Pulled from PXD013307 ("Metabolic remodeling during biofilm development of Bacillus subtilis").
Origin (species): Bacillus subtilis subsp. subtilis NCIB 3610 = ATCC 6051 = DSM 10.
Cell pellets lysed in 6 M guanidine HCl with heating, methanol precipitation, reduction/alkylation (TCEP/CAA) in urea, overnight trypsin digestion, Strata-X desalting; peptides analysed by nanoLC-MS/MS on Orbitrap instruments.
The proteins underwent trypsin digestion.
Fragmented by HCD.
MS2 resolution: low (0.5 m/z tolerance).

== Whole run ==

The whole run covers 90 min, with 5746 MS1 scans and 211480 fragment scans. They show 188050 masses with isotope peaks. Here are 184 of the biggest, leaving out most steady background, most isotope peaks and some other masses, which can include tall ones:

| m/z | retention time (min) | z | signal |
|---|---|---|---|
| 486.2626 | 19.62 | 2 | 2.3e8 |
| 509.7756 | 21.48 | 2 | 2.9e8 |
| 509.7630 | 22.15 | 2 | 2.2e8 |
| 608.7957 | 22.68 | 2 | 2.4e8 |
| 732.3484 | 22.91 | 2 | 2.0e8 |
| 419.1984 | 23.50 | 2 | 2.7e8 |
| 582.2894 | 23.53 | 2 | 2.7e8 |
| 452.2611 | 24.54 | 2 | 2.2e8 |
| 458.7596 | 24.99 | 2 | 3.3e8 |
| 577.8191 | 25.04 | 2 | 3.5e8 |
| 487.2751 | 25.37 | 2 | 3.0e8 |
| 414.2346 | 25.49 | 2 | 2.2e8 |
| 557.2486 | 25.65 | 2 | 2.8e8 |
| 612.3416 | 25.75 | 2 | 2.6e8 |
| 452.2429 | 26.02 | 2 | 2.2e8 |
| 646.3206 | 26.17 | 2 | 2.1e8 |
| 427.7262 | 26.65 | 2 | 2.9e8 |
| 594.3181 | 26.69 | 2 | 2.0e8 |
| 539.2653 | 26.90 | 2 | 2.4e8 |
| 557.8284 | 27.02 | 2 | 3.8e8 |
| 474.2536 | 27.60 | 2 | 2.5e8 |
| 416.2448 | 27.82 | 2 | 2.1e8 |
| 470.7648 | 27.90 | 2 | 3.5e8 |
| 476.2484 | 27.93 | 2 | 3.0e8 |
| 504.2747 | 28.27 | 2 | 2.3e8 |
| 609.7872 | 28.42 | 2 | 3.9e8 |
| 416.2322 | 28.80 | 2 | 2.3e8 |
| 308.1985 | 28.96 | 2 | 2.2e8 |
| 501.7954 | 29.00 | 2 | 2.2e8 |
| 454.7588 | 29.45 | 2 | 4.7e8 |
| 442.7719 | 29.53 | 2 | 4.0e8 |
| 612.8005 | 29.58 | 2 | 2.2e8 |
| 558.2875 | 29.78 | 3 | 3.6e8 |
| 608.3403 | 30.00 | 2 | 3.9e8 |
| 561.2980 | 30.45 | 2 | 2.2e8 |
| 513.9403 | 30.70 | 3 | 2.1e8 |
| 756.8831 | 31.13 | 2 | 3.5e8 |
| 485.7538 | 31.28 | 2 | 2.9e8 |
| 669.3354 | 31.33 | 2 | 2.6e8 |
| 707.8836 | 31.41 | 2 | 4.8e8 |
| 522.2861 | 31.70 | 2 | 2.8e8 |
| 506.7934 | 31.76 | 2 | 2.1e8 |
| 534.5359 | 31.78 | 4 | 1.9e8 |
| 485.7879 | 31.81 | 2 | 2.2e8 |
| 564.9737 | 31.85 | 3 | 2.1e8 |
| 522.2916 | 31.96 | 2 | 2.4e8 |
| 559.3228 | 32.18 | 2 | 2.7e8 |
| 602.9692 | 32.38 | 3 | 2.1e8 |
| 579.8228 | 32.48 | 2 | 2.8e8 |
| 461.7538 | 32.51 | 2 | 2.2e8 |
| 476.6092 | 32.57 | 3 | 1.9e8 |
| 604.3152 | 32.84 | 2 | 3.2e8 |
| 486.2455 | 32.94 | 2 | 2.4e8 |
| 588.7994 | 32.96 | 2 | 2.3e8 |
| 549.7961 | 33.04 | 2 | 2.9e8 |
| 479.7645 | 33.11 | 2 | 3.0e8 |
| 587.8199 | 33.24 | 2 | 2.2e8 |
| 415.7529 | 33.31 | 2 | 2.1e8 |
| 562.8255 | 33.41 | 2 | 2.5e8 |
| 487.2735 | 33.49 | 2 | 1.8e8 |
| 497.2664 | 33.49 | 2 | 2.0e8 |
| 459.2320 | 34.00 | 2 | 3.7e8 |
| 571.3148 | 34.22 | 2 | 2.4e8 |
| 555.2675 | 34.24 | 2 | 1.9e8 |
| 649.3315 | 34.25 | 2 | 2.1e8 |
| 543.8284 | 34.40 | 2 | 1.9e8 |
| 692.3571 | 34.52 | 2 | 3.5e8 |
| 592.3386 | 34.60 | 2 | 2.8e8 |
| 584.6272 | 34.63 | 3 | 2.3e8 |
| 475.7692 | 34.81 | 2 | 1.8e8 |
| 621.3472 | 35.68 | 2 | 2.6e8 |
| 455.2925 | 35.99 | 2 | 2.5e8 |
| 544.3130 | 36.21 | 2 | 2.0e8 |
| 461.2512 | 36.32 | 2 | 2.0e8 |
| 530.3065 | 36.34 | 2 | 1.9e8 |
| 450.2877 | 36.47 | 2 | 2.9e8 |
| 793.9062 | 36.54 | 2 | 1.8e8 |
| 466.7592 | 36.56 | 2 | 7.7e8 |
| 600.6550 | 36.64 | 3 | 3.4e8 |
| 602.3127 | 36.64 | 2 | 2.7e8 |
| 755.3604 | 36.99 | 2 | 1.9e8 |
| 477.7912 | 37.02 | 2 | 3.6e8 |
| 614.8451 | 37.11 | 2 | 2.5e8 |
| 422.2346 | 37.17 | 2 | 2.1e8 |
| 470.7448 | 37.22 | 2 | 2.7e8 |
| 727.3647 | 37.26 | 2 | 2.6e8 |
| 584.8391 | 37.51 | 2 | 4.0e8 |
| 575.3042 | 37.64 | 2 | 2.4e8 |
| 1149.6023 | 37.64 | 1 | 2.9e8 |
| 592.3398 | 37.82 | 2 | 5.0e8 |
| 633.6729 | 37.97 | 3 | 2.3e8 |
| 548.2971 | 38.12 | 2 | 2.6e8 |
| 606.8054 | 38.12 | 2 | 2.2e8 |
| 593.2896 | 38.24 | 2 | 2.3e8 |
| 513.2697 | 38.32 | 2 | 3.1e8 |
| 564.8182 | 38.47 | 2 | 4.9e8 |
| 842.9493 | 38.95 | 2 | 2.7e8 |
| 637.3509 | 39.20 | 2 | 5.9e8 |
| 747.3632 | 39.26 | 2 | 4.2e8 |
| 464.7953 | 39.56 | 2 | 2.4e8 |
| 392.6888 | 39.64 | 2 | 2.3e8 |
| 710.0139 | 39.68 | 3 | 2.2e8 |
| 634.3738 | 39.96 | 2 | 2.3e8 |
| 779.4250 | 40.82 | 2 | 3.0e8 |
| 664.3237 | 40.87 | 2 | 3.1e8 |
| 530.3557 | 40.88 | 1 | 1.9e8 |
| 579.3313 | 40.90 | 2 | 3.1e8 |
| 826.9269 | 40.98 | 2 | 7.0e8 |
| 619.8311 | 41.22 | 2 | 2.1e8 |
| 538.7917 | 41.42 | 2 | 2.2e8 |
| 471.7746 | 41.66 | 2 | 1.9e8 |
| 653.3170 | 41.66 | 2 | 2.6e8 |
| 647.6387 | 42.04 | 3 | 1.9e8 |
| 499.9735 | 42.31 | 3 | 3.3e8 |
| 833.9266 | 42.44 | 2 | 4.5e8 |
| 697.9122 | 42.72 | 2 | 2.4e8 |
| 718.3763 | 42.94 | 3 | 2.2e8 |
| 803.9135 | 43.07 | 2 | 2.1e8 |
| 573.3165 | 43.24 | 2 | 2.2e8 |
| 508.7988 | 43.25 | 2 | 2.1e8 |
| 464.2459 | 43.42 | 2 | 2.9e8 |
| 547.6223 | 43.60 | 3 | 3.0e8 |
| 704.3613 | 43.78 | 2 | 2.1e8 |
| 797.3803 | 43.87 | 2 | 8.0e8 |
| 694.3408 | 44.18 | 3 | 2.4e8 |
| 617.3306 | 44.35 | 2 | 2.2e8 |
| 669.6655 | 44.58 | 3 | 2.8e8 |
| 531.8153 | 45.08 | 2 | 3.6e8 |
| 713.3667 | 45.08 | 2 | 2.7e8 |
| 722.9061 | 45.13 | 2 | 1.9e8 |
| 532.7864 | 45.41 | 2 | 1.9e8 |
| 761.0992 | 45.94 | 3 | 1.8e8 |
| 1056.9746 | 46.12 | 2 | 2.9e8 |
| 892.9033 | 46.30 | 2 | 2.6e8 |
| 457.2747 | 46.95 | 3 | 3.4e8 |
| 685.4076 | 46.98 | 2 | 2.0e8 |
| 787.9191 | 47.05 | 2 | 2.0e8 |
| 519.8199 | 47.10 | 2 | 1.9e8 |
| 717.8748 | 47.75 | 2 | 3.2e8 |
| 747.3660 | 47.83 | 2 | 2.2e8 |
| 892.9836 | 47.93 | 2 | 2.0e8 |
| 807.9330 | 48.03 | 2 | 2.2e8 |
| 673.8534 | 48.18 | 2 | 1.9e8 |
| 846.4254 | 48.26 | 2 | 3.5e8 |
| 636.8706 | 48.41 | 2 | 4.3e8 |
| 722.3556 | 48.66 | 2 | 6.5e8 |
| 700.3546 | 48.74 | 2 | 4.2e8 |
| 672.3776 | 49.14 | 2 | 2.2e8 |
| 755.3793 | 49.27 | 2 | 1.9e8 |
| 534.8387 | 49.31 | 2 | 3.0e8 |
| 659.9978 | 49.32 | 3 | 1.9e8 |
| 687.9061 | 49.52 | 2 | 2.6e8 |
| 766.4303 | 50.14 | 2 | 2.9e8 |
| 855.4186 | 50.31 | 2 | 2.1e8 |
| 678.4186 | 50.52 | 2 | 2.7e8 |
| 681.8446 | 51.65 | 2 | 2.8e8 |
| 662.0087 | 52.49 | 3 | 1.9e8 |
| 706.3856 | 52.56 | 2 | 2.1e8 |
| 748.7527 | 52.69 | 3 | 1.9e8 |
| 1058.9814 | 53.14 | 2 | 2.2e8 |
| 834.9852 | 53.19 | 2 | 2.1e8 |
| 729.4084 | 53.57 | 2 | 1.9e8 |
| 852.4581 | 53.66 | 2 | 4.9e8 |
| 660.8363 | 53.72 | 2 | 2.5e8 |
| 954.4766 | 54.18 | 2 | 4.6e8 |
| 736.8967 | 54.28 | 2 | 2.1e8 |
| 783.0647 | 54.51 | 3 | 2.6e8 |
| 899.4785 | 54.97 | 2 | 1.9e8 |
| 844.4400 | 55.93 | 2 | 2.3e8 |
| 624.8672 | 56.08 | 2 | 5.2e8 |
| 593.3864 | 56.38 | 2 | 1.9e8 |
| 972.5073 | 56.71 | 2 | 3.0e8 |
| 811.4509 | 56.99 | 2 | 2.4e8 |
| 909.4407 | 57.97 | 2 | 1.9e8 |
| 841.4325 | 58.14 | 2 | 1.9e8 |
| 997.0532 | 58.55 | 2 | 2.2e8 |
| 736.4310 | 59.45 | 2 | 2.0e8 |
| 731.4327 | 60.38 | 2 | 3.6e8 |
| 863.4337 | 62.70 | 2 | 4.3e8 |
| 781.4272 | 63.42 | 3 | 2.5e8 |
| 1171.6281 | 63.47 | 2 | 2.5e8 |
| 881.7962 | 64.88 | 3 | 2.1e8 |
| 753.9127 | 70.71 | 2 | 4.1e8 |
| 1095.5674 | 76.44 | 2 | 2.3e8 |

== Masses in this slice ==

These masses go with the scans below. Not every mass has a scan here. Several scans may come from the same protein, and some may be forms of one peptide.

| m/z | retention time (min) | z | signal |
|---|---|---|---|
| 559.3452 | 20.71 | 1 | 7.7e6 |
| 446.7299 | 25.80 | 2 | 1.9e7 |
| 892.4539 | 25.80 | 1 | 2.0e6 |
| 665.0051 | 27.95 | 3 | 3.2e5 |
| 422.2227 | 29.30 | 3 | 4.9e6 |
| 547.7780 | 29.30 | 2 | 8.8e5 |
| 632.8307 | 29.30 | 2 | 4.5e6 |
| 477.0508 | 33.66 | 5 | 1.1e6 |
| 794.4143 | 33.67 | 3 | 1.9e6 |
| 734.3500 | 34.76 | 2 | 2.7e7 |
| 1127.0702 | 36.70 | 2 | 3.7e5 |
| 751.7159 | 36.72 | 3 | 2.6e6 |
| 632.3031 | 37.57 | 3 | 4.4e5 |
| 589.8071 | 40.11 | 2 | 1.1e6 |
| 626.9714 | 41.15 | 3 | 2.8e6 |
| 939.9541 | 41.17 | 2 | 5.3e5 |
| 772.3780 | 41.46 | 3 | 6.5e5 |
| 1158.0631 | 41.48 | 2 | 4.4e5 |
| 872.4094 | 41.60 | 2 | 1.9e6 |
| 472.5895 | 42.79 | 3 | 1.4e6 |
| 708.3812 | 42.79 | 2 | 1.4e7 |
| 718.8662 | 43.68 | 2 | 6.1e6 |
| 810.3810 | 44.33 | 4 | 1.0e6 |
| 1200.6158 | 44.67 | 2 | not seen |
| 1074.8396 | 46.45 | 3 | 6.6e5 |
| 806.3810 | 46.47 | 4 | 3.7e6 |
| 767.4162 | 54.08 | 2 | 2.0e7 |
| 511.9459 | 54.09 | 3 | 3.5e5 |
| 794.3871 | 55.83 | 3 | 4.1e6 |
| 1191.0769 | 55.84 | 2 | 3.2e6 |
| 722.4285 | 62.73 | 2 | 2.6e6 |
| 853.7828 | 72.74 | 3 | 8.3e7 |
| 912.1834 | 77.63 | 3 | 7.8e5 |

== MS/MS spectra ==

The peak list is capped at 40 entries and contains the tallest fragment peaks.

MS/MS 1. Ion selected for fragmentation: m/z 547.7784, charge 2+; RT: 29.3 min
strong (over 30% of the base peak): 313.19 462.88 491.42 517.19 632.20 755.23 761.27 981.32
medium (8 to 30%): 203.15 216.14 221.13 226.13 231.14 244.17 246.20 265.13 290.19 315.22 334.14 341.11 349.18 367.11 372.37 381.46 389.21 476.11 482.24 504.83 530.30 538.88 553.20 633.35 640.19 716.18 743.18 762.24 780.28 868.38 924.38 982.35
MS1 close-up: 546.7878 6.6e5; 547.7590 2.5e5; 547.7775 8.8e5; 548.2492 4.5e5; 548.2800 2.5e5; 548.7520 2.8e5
ID: LGYEDKVDR
Probability correct: 99%
Protein: Penicillin-binding protein 4* (pbpE, P32959)
Assigned peaks:
y2 290.19
b3 334.14
y3 389.21
y7^2+ 462.88
y8^2+ 491.42
y4 517.19
parent-H2O^2+ 538.88
y5 632.20
y5 13C 633.35
y6 761.27
y6 13C 762.24
y7 924.38
y8 981.32
y8 13C 982.35

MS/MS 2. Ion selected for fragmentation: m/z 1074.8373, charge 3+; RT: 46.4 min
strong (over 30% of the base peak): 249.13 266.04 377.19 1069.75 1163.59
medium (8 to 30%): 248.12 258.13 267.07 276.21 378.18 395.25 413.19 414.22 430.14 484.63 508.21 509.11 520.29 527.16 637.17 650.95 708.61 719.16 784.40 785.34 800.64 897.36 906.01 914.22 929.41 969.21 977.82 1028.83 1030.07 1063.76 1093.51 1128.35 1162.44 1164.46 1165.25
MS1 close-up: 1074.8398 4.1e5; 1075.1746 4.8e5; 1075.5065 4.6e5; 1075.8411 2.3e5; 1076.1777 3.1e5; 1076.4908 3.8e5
ID: HQFNGTVLAAEGGDILYHHSFGYAEMTEK
Probability correct: 99%
Protein: Penicillin-binding protein 4* (pbpE, P32959)
Assigned peaks:
b2-H2O 248.12
b2-NH3 249.13
y2-H2O 258.13
b2 266.04
y2 276.21
y3 377.19
b3-H2O 395.25
b3 413.19
y4 508.21
b10^2+ 520.29
b4 527.16
y5 637.17
b7 784.40
y13^2+ 800.64
b8 897.36
b25^3+ 906.01
y20^2+ 1128.35
y10 1162.44
y21^2+ 1163.59

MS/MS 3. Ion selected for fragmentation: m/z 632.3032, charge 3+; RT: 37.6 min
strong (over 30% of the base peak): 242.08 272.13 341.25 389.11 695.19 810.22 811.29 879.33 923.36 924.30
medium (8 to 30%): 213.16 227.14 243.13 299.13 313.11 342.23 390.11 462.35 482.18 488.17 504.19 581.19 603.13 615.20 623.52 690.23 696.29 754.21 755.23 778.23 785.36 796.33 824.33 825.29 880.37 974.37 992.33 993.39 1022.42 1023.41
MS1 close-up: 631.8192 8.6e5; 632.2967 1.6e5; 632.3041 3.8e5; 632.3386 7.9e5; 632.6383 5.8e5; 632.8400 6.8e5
ID: IVSHSGGWPGYSTM[Oxidation]MIR
Probability correct: 55%
Runners-up: IVSHSGGWPGYSTMM[Oxidation]IR, 30%
The fragments leave the site open.
Protein: Penicillin-binding protein 4* (pbpE, P32959)
Assigned peaks for the first candidate:
b2 213.16
a3 272.13
y8^2+ 488.17
b6 581.19
b12^2+ 615.20
y6 754.21
y6 13C 755.23
b8 824.33
b8 13C 825.29
y8 974.37

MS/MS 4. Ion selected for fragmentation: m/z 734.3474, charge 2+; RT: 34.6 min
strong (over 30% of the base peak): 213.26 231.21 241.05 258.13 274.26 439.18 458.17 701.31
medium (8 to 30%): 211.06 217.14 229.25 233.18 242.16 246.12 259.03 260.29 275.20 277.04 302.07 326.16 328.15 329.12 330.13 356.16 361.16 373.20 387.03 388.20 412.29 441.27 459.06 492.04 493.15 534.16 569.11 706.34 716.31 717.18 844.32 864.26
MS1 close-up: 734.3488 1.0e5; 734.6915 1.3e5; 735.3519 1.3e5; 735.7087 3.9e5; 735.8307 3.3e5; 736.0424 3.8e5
ID: EEDTEYEQAILK
Probability correct: 90%
Protein: Penicillin-binding protein 4* (pbpE, P32959)
Assigned peaks:
a2 231.21
b2-H2O 241.05
y2 260.29
b3-H2O or y3-NH3 356.16
y3 373.20
y6 701.31
y7 864.26

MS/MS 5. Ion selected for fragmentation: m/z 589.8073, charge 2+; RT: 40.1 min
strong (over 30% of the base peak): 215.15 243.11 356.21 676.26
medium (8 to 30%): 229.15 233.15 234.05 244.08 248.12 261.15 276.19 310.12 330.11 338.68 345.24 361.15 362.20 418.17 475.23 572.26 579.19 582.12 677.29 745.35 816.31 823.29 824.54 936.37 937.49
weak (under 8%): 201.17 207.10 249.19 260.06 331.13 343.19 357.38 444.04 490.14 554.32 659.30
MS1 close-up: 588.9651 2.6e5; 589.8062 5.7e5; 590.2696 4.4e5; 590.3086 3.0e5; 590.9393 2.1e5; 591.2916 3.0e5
ID: LELFPSSETR
Probability correct: 99%
Protein: Penicillin-binding protein 4* (pbpE, P32959)
Assigned peaks:
a2 215.15
b2 243.11
y2 276.19
y6^2+ 338.68
b3 356.21
b3 13C 357.38
a4 475.23
a5 572.26
y5 579.19
y6 676.26
y6 13C 677.29
y7 823.29
y8 936.37
y8 13C 937.49

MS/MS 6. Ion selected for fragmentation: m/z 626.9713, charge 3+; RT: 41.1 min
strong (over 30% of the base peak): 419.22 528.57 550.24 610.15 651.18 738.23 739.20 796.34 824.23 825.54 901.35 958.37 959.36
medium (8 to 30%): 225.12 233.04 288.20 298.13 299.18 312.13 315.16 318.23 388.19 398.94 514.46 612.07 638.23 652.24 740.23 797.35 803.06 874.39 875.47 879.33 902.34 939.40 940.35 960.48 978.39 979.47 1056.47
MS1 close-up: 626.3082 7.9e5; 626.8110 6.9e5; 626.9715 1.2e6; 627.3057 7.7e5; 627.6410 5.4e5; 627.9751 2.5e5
ID: IVSHSGGWPGYSTMMIR
Probability correct: 99%
Protein: Penicillin-binding protein 4* (pbpE, P32959)
Assigned peaks:
y2 288.20
y3 419.22
y9^2+ 528.57
y4 550.24
b7 638.23
y5 651.18
y5 13C 652.24
y6 738.23
y6 13C 739.20
b15^2+ 796.34
b8 824.23
y16-H2O^2+ 874.39
y7 901.35
y7 13C 902.34
y8 958.37
y8 13C 959.36
b10 978.39

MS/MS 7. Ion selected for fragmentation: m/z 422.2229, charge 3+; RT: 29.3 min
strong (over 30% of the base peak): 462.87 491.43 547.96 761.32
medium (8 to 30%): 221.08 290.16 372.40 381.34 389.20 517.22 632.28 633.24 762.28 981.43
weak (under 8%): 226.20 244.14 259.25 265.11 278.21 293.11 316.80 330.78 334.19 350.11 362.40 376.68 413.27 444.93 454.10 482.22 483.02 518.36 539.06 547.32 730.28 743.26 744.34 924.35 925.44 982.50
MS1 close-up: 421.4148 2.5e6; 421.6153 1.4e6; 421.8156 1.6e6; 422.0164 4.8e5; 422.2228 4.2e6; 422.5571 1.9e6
Relative to scan 1, the neutral mass is about 170.10 Da heavier. The two peak together, so the shorter may have broken off the longer in the ion source. Recurring here: that scan's y3, y4, y5, y6, y7, y7^2+, y8 and y8^2+.
ID: GILGYEDKVDR
Probability correct: 99%
Protein: Penicillin-binding protein 4* (pbpE, P32959)
Assigned peaks:
y4^2+ 259.25
y2 290.16
y5^2+ 316.80
y6-H2O^2+ 372.40
y6^2+ 381.34
y3 389.20
y7^2+ 462.87
y8-H2O^2+ 482.22
y8^2+ 491.43
y4 517.22
y4 13C 518.36
y9^2+ 547.96
y5 632.28
b7-H2O 730.28
y6 761.32
y6 13C 762.28
y7 924.35
y7 13C 925.44
y8 981.43
y8 13C 982.50

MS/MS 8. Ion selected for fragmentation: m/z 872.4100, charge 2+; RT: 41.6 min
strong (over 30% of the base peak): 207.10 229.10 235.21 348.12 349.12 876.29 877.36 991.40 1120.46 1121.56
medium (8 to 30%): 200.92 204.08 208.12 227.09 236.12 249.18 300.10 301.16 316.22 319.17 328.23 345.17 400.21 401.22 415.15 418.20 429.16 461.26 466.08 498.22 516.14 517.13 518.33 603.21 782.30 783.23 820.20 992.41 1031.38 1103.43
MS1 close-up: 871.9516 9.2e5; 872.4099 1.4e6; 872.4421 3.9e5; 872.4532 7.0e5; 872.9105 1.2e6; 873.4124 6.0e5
ID: SFILYEDGSEEEAVR
Probability correct: 99%
Protein: Penicillin-binding protein 4* (pbpE, P32959)
Assigned peaks:
a2 207.10
b2 235.21
y3-NH3 328.23
y3 345.17
b3 348.12
b4 461.26
y5 603.21
y8 876.29
y9 991.40
y9 13C 992.41
y10-NH3 1103.43
y10 1120.46

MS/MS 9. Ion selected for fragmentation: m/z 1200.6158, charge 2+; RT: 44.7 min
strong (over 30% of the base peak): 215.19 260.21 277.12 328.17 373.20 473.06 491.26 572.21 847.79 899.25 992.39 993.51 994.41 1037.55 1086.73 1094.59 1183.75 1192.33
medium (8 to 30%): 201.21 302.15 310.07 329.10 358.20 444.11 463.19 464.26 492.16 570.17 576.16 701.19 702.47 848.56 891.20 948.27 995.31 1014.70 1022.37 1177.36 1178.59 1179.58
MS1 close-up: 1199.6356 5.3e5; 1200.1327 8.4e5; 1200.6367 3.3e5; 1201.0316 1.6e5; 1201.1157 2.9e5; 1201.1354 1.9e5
Compared with scan 4, the neutral mass is about 932.54 Da heavier. Shared peaks include that scan's y2, y3 and y6.
ID: TLIYLSNKEEDTEYEQAILK
Probability correct: 99%
Protein: Penicillin-binding protein 4* (pbpE, P32959)
Assigned peaks:
b2 215.19
y2 260.21
b3-H2O 310.07
b3 328.17
y3 373.20
y4 444.11
a4 463.19
b4 491.26
y5 572.21
a5 576.16
y6 701.19
y15^2+ 899.25
y8 993.51
y8 13C 994.41
b17^2+ 1014.70
y9 1094.59

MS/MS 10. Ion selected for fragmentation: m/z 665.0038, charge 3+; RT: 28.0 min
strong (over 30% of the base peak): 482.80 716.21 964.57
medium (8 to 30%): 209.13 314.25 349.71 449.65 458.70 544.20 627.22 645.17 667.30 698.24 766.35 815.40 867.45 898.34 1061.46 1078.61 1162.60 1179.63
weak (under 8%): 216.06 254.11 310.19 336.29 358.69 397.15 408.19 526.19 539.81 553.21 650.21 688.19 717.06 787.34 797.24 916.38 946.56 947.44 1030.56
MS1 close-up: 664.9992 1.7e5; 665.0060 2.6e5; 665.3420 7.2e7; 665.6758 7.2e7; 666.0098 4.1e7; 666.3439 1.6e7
ID: no confident match

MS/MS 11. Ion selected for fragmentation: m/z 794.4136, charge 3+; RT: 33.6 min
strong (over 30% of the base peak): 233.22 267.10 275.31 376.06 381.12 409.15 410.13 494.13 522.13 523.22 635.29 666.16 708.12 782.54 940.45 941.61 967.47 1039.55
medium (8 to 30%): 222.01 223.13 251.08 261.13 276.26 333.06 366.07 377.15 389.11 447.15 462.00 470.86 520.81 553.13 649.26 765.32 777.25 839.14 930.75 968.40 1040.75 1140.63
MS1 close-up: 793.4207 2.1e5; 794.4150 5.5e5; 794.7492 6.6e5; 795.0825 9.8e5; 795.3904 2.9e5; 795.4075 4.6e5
ID: AAEHILFGQPYDVPERPADKK
Probability correct: 90%
Protein: Penicillin-binding protein 4* (pbpE, P32959)
Assigned peaks:
y2 275.31
b4 409.15
b4 13C 410.13
y8^2+ 470.86
b5 522.13
b5 13C 523.22
b6 635.29
y12^2+ 708.12
y16^2+ 930.75
y8 940.45
y8 13C 941.61
b9 967.47
b9 13C 968.40
y9 1039.55
y9 13C 1040.75

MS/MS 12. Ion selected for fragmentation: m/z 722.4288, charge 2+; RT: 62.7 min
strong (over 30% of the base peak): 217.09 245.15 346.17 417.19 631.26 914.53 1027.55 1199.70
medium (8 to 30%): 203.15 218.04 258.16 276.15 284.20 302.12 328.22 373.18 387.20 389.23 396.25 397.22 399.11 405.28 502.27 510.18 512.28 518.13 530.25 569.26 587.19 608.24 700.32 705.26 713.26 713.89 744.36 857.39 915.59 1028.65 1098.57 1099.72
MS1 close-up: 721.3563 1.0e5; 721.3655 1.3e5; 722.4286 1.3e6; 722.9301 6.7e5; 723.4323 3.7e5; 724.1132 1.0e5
ID: PFTALGIILLEEK
Probability correct: 99%
Protein: Penicillin-binding protein 4* (pbpE, P32959)
Assigned peaks:
a2 217.09
b2 245.15
y2-H2O 258.16
y2 276.15
b3-H2O 328.22
b3 346.17
y6^2+ 373.18
y3-H2O 387.20
a4 389.23
b4-H2O 399.11
y3 405.28
b4 417.19
a5 502.27
b5-H2O 512.28
y4 518.13
b5 530.25
b6-H2O 569.26
b6 587.19
y5 631.26
b7 700.32
parent-H2O^2+ 713.26
y6 744.36
y7 857.39
y8 914.53
y8 13C 915.59
y9 1027.55
y9 13C 1028.65
y10 1098.57
y10 13C 1099.72
y11 1199.70

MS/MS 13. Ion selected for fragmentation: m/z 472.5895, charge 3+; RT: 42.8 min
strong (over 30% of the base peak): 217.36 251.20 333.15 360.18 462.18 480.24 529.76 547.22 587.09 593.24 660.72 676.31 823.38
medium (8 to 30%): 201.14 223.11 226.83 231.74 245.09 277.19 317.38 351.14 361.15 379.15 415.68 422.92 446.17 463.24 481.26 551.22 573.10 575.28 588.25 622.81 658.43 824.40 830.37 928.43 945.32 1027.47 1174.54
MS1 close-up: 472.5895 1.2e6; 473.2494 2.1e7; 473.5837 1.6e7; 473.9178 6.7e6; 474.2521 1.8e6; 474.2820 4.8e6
ID: HLQTLFETLGEK
Probability correct: 99%
Protein: Penicillin-binding protein 4* (pbpE, P32959)
Assigned peaks:
a2 223.11
b2 251.20
y3 333.15
a3 351.14
b3 379.15
y4 446.17
b4-H2O 462.18
b4 480.24
b4 13C 481.26
y5 547.22
b5-H2O 575.28
b5 593.24
y6 676.31
y7 823.38
y7 13C 824.40

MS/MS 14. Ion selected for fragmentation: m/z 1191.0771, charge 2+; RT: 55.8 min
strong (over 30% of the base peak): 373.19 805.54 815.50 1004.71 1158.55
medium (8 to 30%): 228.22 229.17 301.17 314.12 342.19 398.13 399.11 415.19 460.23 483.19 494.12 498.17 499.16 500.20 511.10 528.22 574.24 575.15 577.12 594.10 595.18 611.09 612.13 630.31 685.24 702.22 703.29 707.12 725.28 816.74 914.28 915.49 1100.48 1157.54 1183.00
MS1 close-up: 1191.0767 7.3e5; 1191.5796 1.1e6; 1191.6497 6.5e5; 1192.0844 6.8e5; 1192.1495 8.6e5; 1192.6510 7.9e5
ID: LNNGETIDYGFGWVLQNSPEK
Probability correct: 99%
Protein: Penicillin-binding protein 4* (pbpE, P32959)
Assigned peaks:
b2 228.22
a3 314.12
b3 342.19
y3 373.19
y4 460.23
b5-NH3 511.10
b5 528.22
y5 574.24
y5 13C 575.15
y6-NH3 685.24
y6 702.22
y6 13C 703.29
b7-NH3 725.28
y7 815.50
y9 1100.48
y10 1157.54

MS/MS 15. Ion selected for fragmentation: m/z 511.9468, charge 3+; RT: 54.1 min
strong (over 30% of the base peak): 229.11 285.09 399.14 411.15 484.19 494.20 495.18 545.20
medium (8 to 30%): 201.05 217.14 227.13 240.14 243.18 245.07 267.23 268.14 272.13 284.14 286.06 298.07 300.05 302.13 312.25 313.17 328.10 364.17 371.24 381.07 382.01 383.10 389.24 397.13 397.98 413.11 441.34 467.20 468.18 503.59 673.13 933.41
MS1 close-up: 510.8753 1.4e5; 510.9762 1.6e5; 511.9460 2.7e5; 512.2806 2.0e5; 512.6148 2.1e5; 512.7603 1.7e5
ID: WLPGFPYQGVTIR
Probability correct: 99%
Protein: Penicillin-binding protein 4* (pbpE, P32959)
Assigned peaks:
a2 272.13
b2 300.05
y3 389.24
b3 397.13
y8^2+ 467.20
y5 545.20
y6 673.13
y8 933.41

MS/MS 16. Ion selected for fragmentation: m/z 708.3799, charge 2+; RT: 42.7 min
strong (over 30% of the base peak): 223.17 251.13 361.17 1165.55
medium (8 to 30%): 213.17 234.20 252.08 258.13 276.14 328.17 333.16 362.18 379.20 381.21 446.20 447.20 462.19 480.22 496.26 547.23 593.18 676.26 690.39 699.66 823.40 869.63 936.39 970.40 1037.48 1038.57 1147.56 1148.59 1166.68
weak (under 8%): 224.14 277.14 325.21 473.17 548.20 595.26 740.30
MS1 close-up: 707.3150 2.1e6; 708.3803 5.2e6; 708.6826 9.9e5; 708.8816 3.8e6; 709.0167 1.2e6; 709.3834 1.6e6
The same neutral mass as scan 13, at another charge and at about the same time. Recurring here: that scan's b3, b4, b5, y3, y4, y5, y6 and y7.
ID: HLQTLFETLGEK
Probability correct: 99%
Protein: Penicillin-binding protein 4* (pbpE, P32959)
Assigned peaks:
a2 223.17
b2 251.13
y2-H2O 258.13
y2 276.14
y3 333.16
b3-H2O 361.17
b3 379.20
y4 446.20
b4-H2O 462.19
b4 480.22
y5 547.23
y5 13C 548.20
b5 593.18
y6 676.26
parent-H2O^2+ 699.66
b6 740.30
y7 823.40
y8 936.39
b8 970.40
y9 1037.48
y9 13C 1038.57
y10-H2O 1147.56
y10-NH3 1148.59
y10 1165.55
y10 13C 1166.68

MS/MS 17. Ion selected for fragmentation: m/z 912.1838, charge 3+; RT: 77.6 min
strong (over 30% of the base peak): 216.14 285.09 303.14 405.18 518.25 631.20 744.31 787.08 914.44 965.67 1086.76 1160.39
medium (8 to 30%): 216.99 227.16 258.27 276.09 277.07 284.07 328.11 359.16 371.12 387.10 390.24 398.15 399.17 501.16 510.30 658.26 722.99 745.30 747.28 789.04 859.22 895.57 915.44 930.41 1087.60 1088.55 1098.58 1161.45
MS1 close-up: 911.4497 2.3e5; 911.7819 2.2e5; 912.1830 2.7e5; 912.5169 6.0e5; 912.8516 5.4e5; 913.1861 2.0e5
Relative to scan 12, the neutral mass is about 1290.69 Da heavier. Shared peaks include scan 12's y2, y3, y4, y5, y6, y8 and y10.
ID: TNSLFELASLSKPFTALGIILLEEK
Probability correct: 99%
Protein: Penicillin-binding protein 4* (pbpE, P32959)
Assigned peaks:
b2 216.14
y2 276.09
b3-H2O 285.09
b3 303.14
y3-H2O 387.10
b4-H2O 398.15
y3 405.18
y4-NH3 501.16
y4 518.25
y5 631.20
y6 744.31
y8 914.44
y8 13C 915.44
y17^2+ or b18-H2O^2+ 930.41
y18^2+ 965.67
y20^2+ 1086.76
y10 1098.58
y21^2+ 1160.39

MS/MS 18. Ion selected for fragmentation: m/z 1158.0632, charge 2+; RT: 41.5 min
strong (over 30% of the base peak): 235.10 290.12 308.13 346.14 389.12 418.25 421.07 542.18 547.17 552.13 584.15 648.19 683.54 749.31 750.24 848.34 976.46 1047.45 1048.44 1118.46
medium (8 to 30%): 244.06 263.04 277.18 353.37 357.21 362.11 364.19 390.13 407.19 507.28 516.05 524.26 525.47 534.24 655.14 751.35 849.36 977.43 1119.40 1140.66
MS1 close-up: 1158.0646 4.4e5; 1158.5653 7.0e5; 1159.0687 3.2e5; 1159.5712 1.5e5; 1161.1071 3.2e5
ID: YVGSYLLQDGTAAQVTTENER
Probability correct: 99%
Protein: Penicillin-binding protein 4* (pbpE, P32959)
Assigned peaks:
a2 235.10
b2 263.04
b4-H2O 389.12
b4 407.19
y3 418.25
a5 542.18
y4 547.17
b5-H2O 552.13
y5 648.19
y6 749.31
y6 13C 750.24
y7 848.34
y7 13C 849.36
y8 976.46
y8 13C 977.43
y9 1047.45
y9 13C 1048.44
y10 1118.46
y10 13C 1119.40

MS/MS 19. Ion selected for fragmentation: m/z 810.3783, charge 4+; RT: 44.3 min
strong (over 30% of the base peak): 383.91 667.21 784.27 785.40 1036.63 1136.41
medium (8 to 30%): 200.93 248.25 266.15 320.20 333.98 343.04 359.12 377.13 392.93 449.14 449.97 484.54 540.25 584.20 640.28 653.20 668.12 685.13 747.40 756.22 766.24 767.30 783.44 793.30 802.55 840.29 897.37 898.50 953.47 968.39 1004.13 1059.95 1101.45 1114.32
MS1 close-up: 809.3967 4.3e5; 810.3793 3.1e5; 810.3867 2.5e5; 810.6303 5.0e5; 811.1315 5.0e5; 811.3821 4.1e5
Against scan 2, the neutral mass is about 15.99 Da heavier. Recurring here: that scan's b2, b7, b8 and y3. Shifted by that mass, divided by the ion's charge: that scan's y5 to 653.20, y20^2+ to 1136.41.
ID: HQFNGTVLAAEGGDILYHHSFGYAEM[Oxidation]TEK
Probability correct: 90%
Protein: Penicillin-binding protein 4* (pbpE, P32959)
Assigned peaks:
b2 266.15
b6^2+ 343.04
y3-H2O 359.12
y3 377.13
b7^2+ 392.93
b8^2+ 449.14
b5 584.20
y5 653.20
b6-H2O 667.21
b6-H2O 13C 668.12
b6 685.13
b15^2+ or a7 756.22
b7-H2O 766.24
b7 784.27
b8 897.37
b18-H2O^2+ 953.47
b9 968.39
y20^2+ 1136.41

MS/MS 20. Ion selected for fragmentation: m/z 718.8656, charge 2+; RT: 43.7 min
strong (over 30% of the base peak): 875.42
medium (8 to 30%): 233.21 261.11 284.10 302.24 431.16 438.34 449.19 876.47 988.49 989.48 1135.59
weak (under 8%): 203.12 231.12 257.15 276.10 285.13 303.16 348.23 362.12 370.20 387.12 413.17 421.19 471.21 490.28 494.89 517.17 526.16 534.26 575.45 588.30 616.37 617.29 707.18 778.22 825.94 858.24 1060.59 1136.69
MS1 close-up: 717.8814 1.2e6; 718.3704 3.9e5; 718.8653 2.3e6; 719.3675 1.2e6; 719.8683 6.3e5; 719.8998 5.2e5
ID: TSIFLPAGMNETR
Probability correct: 99%
Protein: Penicillin-binding protein 4* (pbpE, P32959)
Assigned peaks:
y2 276.10
b3-H2O 284.10
b3 302.24
y3-H2O 387.12
a4 421.19
b4-H2O 431.16
y8^2+ 438.34
b4 449.19
y9^2+ 494.89
a5 534.26
y6 707.18
y7 778.22
y8-NH3 858.24
y8 875.42
y8 13C 876.47
y9 988.49
y9 13C 989.48
y10 1135.59
y10 13C 1136.69

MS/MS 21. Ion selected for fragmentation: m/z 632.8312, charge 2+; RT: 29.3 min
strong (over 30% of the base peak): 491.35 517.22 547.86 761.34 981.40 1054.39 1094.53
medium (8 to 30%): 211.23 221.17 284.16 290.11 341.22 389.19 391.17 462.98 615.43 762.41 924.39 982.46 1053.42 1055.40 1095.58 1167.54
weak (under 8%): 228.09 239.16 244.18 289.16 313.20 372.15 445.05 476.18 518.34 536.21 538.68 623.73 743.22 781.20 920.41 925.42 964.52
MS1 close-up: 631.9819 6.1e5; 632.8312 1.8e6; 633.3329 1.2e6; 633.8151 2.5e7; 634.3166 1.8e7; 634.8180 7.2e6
Same neutral mass as scan 7, at another charge and at about the same time. The peaks in common include scan 7's y3, y4, y6, y7, y7^2+, y8, y8^2+ and y9^2+.
ID: GILGYEDKVDR
Probability correct: 99%
Protein: Penicillin-binding protein 4* (pbpE, P32959)
Assigned peaks:
b3 284.16
y2 290.11
a4 313.20
b4 341.22
y3 389.19
y7^2+ 462.98
a5 476.18
y8^2+ 491.35
y4 517.22
y4 13C 518.34
y9^2+ 547.86
parent-H2O^2+ 623.73
y6-H2O 743.22
y6 761.34
y6 13C 762.41
y7 924.39
y7 13C 925.42
y8-NH3 964.52
y8 981.40
y8 13C 982.46
y9 1094.53
y9 13C 1095.58

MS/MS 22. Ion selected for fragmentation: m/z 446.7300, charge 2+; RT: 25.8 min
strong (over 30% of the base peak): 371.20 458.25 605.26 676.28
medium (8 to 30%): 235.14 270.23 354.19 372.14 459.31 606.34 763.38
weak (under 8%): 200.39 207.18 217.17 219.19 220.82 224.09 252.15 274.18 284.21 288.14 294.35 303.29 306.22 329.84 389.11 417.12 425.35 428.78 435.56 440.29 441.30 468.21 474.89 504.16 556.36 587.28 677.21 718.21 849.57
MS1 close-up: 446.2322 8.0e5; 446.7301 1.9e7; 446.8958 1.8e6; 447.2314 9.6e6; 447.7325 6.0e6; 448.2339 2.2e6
ID: ESAFSPVR
Probability correct: 99%
Protein: Penicillin-binding protein 4* (pbpE, P32959)
Assigned peaks:
b2 217.17
y2 274.18
b3 288.14
y5^2+ 303.29
y3-NH3 354.19
y3 371.20
y3 13C 372.14
b4-H2O 417.12
y4-H2O 440.29
y4-NH3 441.30
y4 458.25
y4 13C 459.31
b5-H2O 504.16
y5-H2O 587.28
y5 605.26
y5 13C 606.34
y6 676.28
y6 13C 677.21
b7 718.21
y7 763.38

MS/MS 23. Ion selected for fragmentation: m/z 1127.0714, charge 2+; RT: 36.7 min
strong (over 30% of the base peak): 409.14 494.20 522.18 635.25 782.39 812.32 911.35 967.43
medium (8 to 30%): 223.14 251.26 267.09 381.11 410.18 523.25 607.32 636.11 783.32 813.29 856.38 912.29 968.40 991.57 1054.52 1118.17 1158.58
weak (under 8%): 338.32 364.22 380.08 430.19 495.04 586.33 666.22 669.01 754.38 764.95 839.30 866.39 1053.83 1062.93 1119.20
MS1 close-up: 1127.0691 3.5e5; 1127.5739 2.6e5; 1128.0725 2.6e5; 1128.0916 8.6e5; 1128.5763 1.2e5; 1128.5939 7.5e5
Against scan 11, the neutral mass is about 128.09 Da lighter. Recurring here: scan 11's b4, b5, b6 and b9. Shifted by that mass, divided by the ion's charge: scan 11's y8 to 812.32 (y7 here), y9 to 911.35 (y8 here), y16^2+ to 866.39 (y15^2+ here).
ID: AAEHILFGQPYDVPERPADK
Probability correct: 99%
Protein: Penicillin-binding protein 4* (pbpE, P32959)
Assigned peaks:
a4 381.11
b4 409.14
b4 13C 410.18
y4 430.19
a5 494.20
b5 522.18
b5 13C 523.25
y5 586.33
a6 607.32
b6 635.25
b6 13C 636.11
a7 754.38
b7 782.39
b7 13C 783.32
y7 812.32
y7 13C 813.29
b8 839.30
y15^2+ 866.39
y8 911.35
y8 13C 912.29
b9 967.43
b9 13C 968.40
y17^2+ 991.57
parent-H2O^2+ 1118.17

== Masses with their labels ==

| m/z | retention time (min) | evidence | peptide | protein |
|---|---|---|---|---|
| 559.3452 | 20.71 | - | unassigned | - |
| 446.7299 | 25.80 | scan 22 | ESAFSPVR | pbpE |
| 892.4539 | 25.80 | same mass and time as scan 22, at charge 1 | ESAFSPVR | pbpE |
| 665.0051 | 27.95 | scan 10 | unassigned | - |
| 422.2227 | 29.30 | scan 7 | GILGYEDKVDR | pbpE |
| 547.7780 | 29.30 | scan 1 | LGYEDKVDR | pbpE |
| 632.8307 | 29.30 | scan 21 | GILGYEDKVDR | pbpE |
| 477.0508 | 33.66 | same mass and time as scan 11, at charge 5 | AAEHILFGQPYDVPERPADKK | pbpE |
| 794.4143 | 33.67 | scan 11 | AAEHILFGQPYDVPERPADKK | pbpE |
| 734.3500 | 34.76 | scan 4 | EEDTEYEQAILK | pbpE |
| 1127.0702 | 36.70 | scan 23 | AAEHILFGQPYDVPERPADK | pbpE |
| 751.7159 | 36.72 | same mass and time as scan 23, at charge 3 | AAEHILFGQPYDVPERPADK | pbpE |
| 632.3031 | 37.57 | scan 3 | IVSHSGGWPGYSTM[Oxidation]MIR (site uncertain) | pbpE |
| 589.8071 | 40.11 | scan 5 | LELFPSSETR | pbpE |
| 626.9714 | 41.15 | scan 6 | IVSHSGGWPGYSTMMIR | pbpE |
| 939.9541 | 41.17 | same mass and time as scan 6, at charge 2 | IVSHSGGWPGYSTMMIR | pbpE |
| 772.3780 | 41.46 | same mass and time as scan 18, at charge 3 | YVGSYLLQDGTAAQVTTENER | pbpE |
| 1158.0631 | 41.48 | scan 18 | YVGSYLLQDGTAAQVTTENER | pbpE |
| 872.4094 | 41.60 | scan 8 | SFILYEDGSEEEAVR | pbpE |
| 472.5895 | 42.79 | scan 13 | HLQTLFETLGEK | pbpE |
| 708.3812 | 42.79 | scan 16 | HLQTLFETLGEK | pbpE |
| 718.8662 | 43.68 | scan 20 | TSIFLPAGMNETR | pbpE |
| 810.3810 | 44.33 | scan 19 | HQFNGTVLAAEGGDILYHHSFGYAEM[Oxidation]TEK | pbpE |
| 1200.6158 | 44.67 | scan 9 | TLIYLSNKEEDTEYEQAILK | pbpE |
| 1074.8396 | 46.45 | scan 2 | HQFNGTVLAAEGGDILYHHSFGYAEMTEK | pbpE |
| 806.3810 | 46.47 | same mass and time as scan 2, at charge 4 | HQFNGTVLAAEGGDILYHHSFGYAEMTEK | pbpE |
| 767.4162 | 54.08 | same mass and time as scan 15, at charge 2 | WLPGFPYQGVTIR | pbpE |
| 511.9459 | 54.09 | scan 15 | WLPGFPYQGVTIR | pbpE |
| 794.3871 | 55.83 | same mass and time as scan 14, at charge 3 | LNNGETIDYGFGWVLQNSPEK | pbpE |
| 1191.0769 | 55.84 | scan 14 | LNNGETIDYGFGWVLQNSPEK | pbpE |
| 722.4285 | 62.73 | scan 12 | PFTALGIILLEEK | pbpE |
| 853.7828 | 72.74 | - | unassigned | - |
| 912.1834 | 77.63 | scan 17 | TNSLFELASLSKPFTALGIILLEEK | pbpE |

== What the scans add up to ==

- Scans 1, 2, 3, 4, 5, 6, 7, 8, 9, 11, 12, 13, 14, 15, 16, 17, 18, 19, 20, 21, 22 and 23: 18 peptides of Penicillin-binding protein 4* (pbpE, P32959). These scans cover residues 8-48, 53-101, 179-191, 268-296, 299-315, 322-362, 374-394, 405-414 and 435-449 of its 451 residues.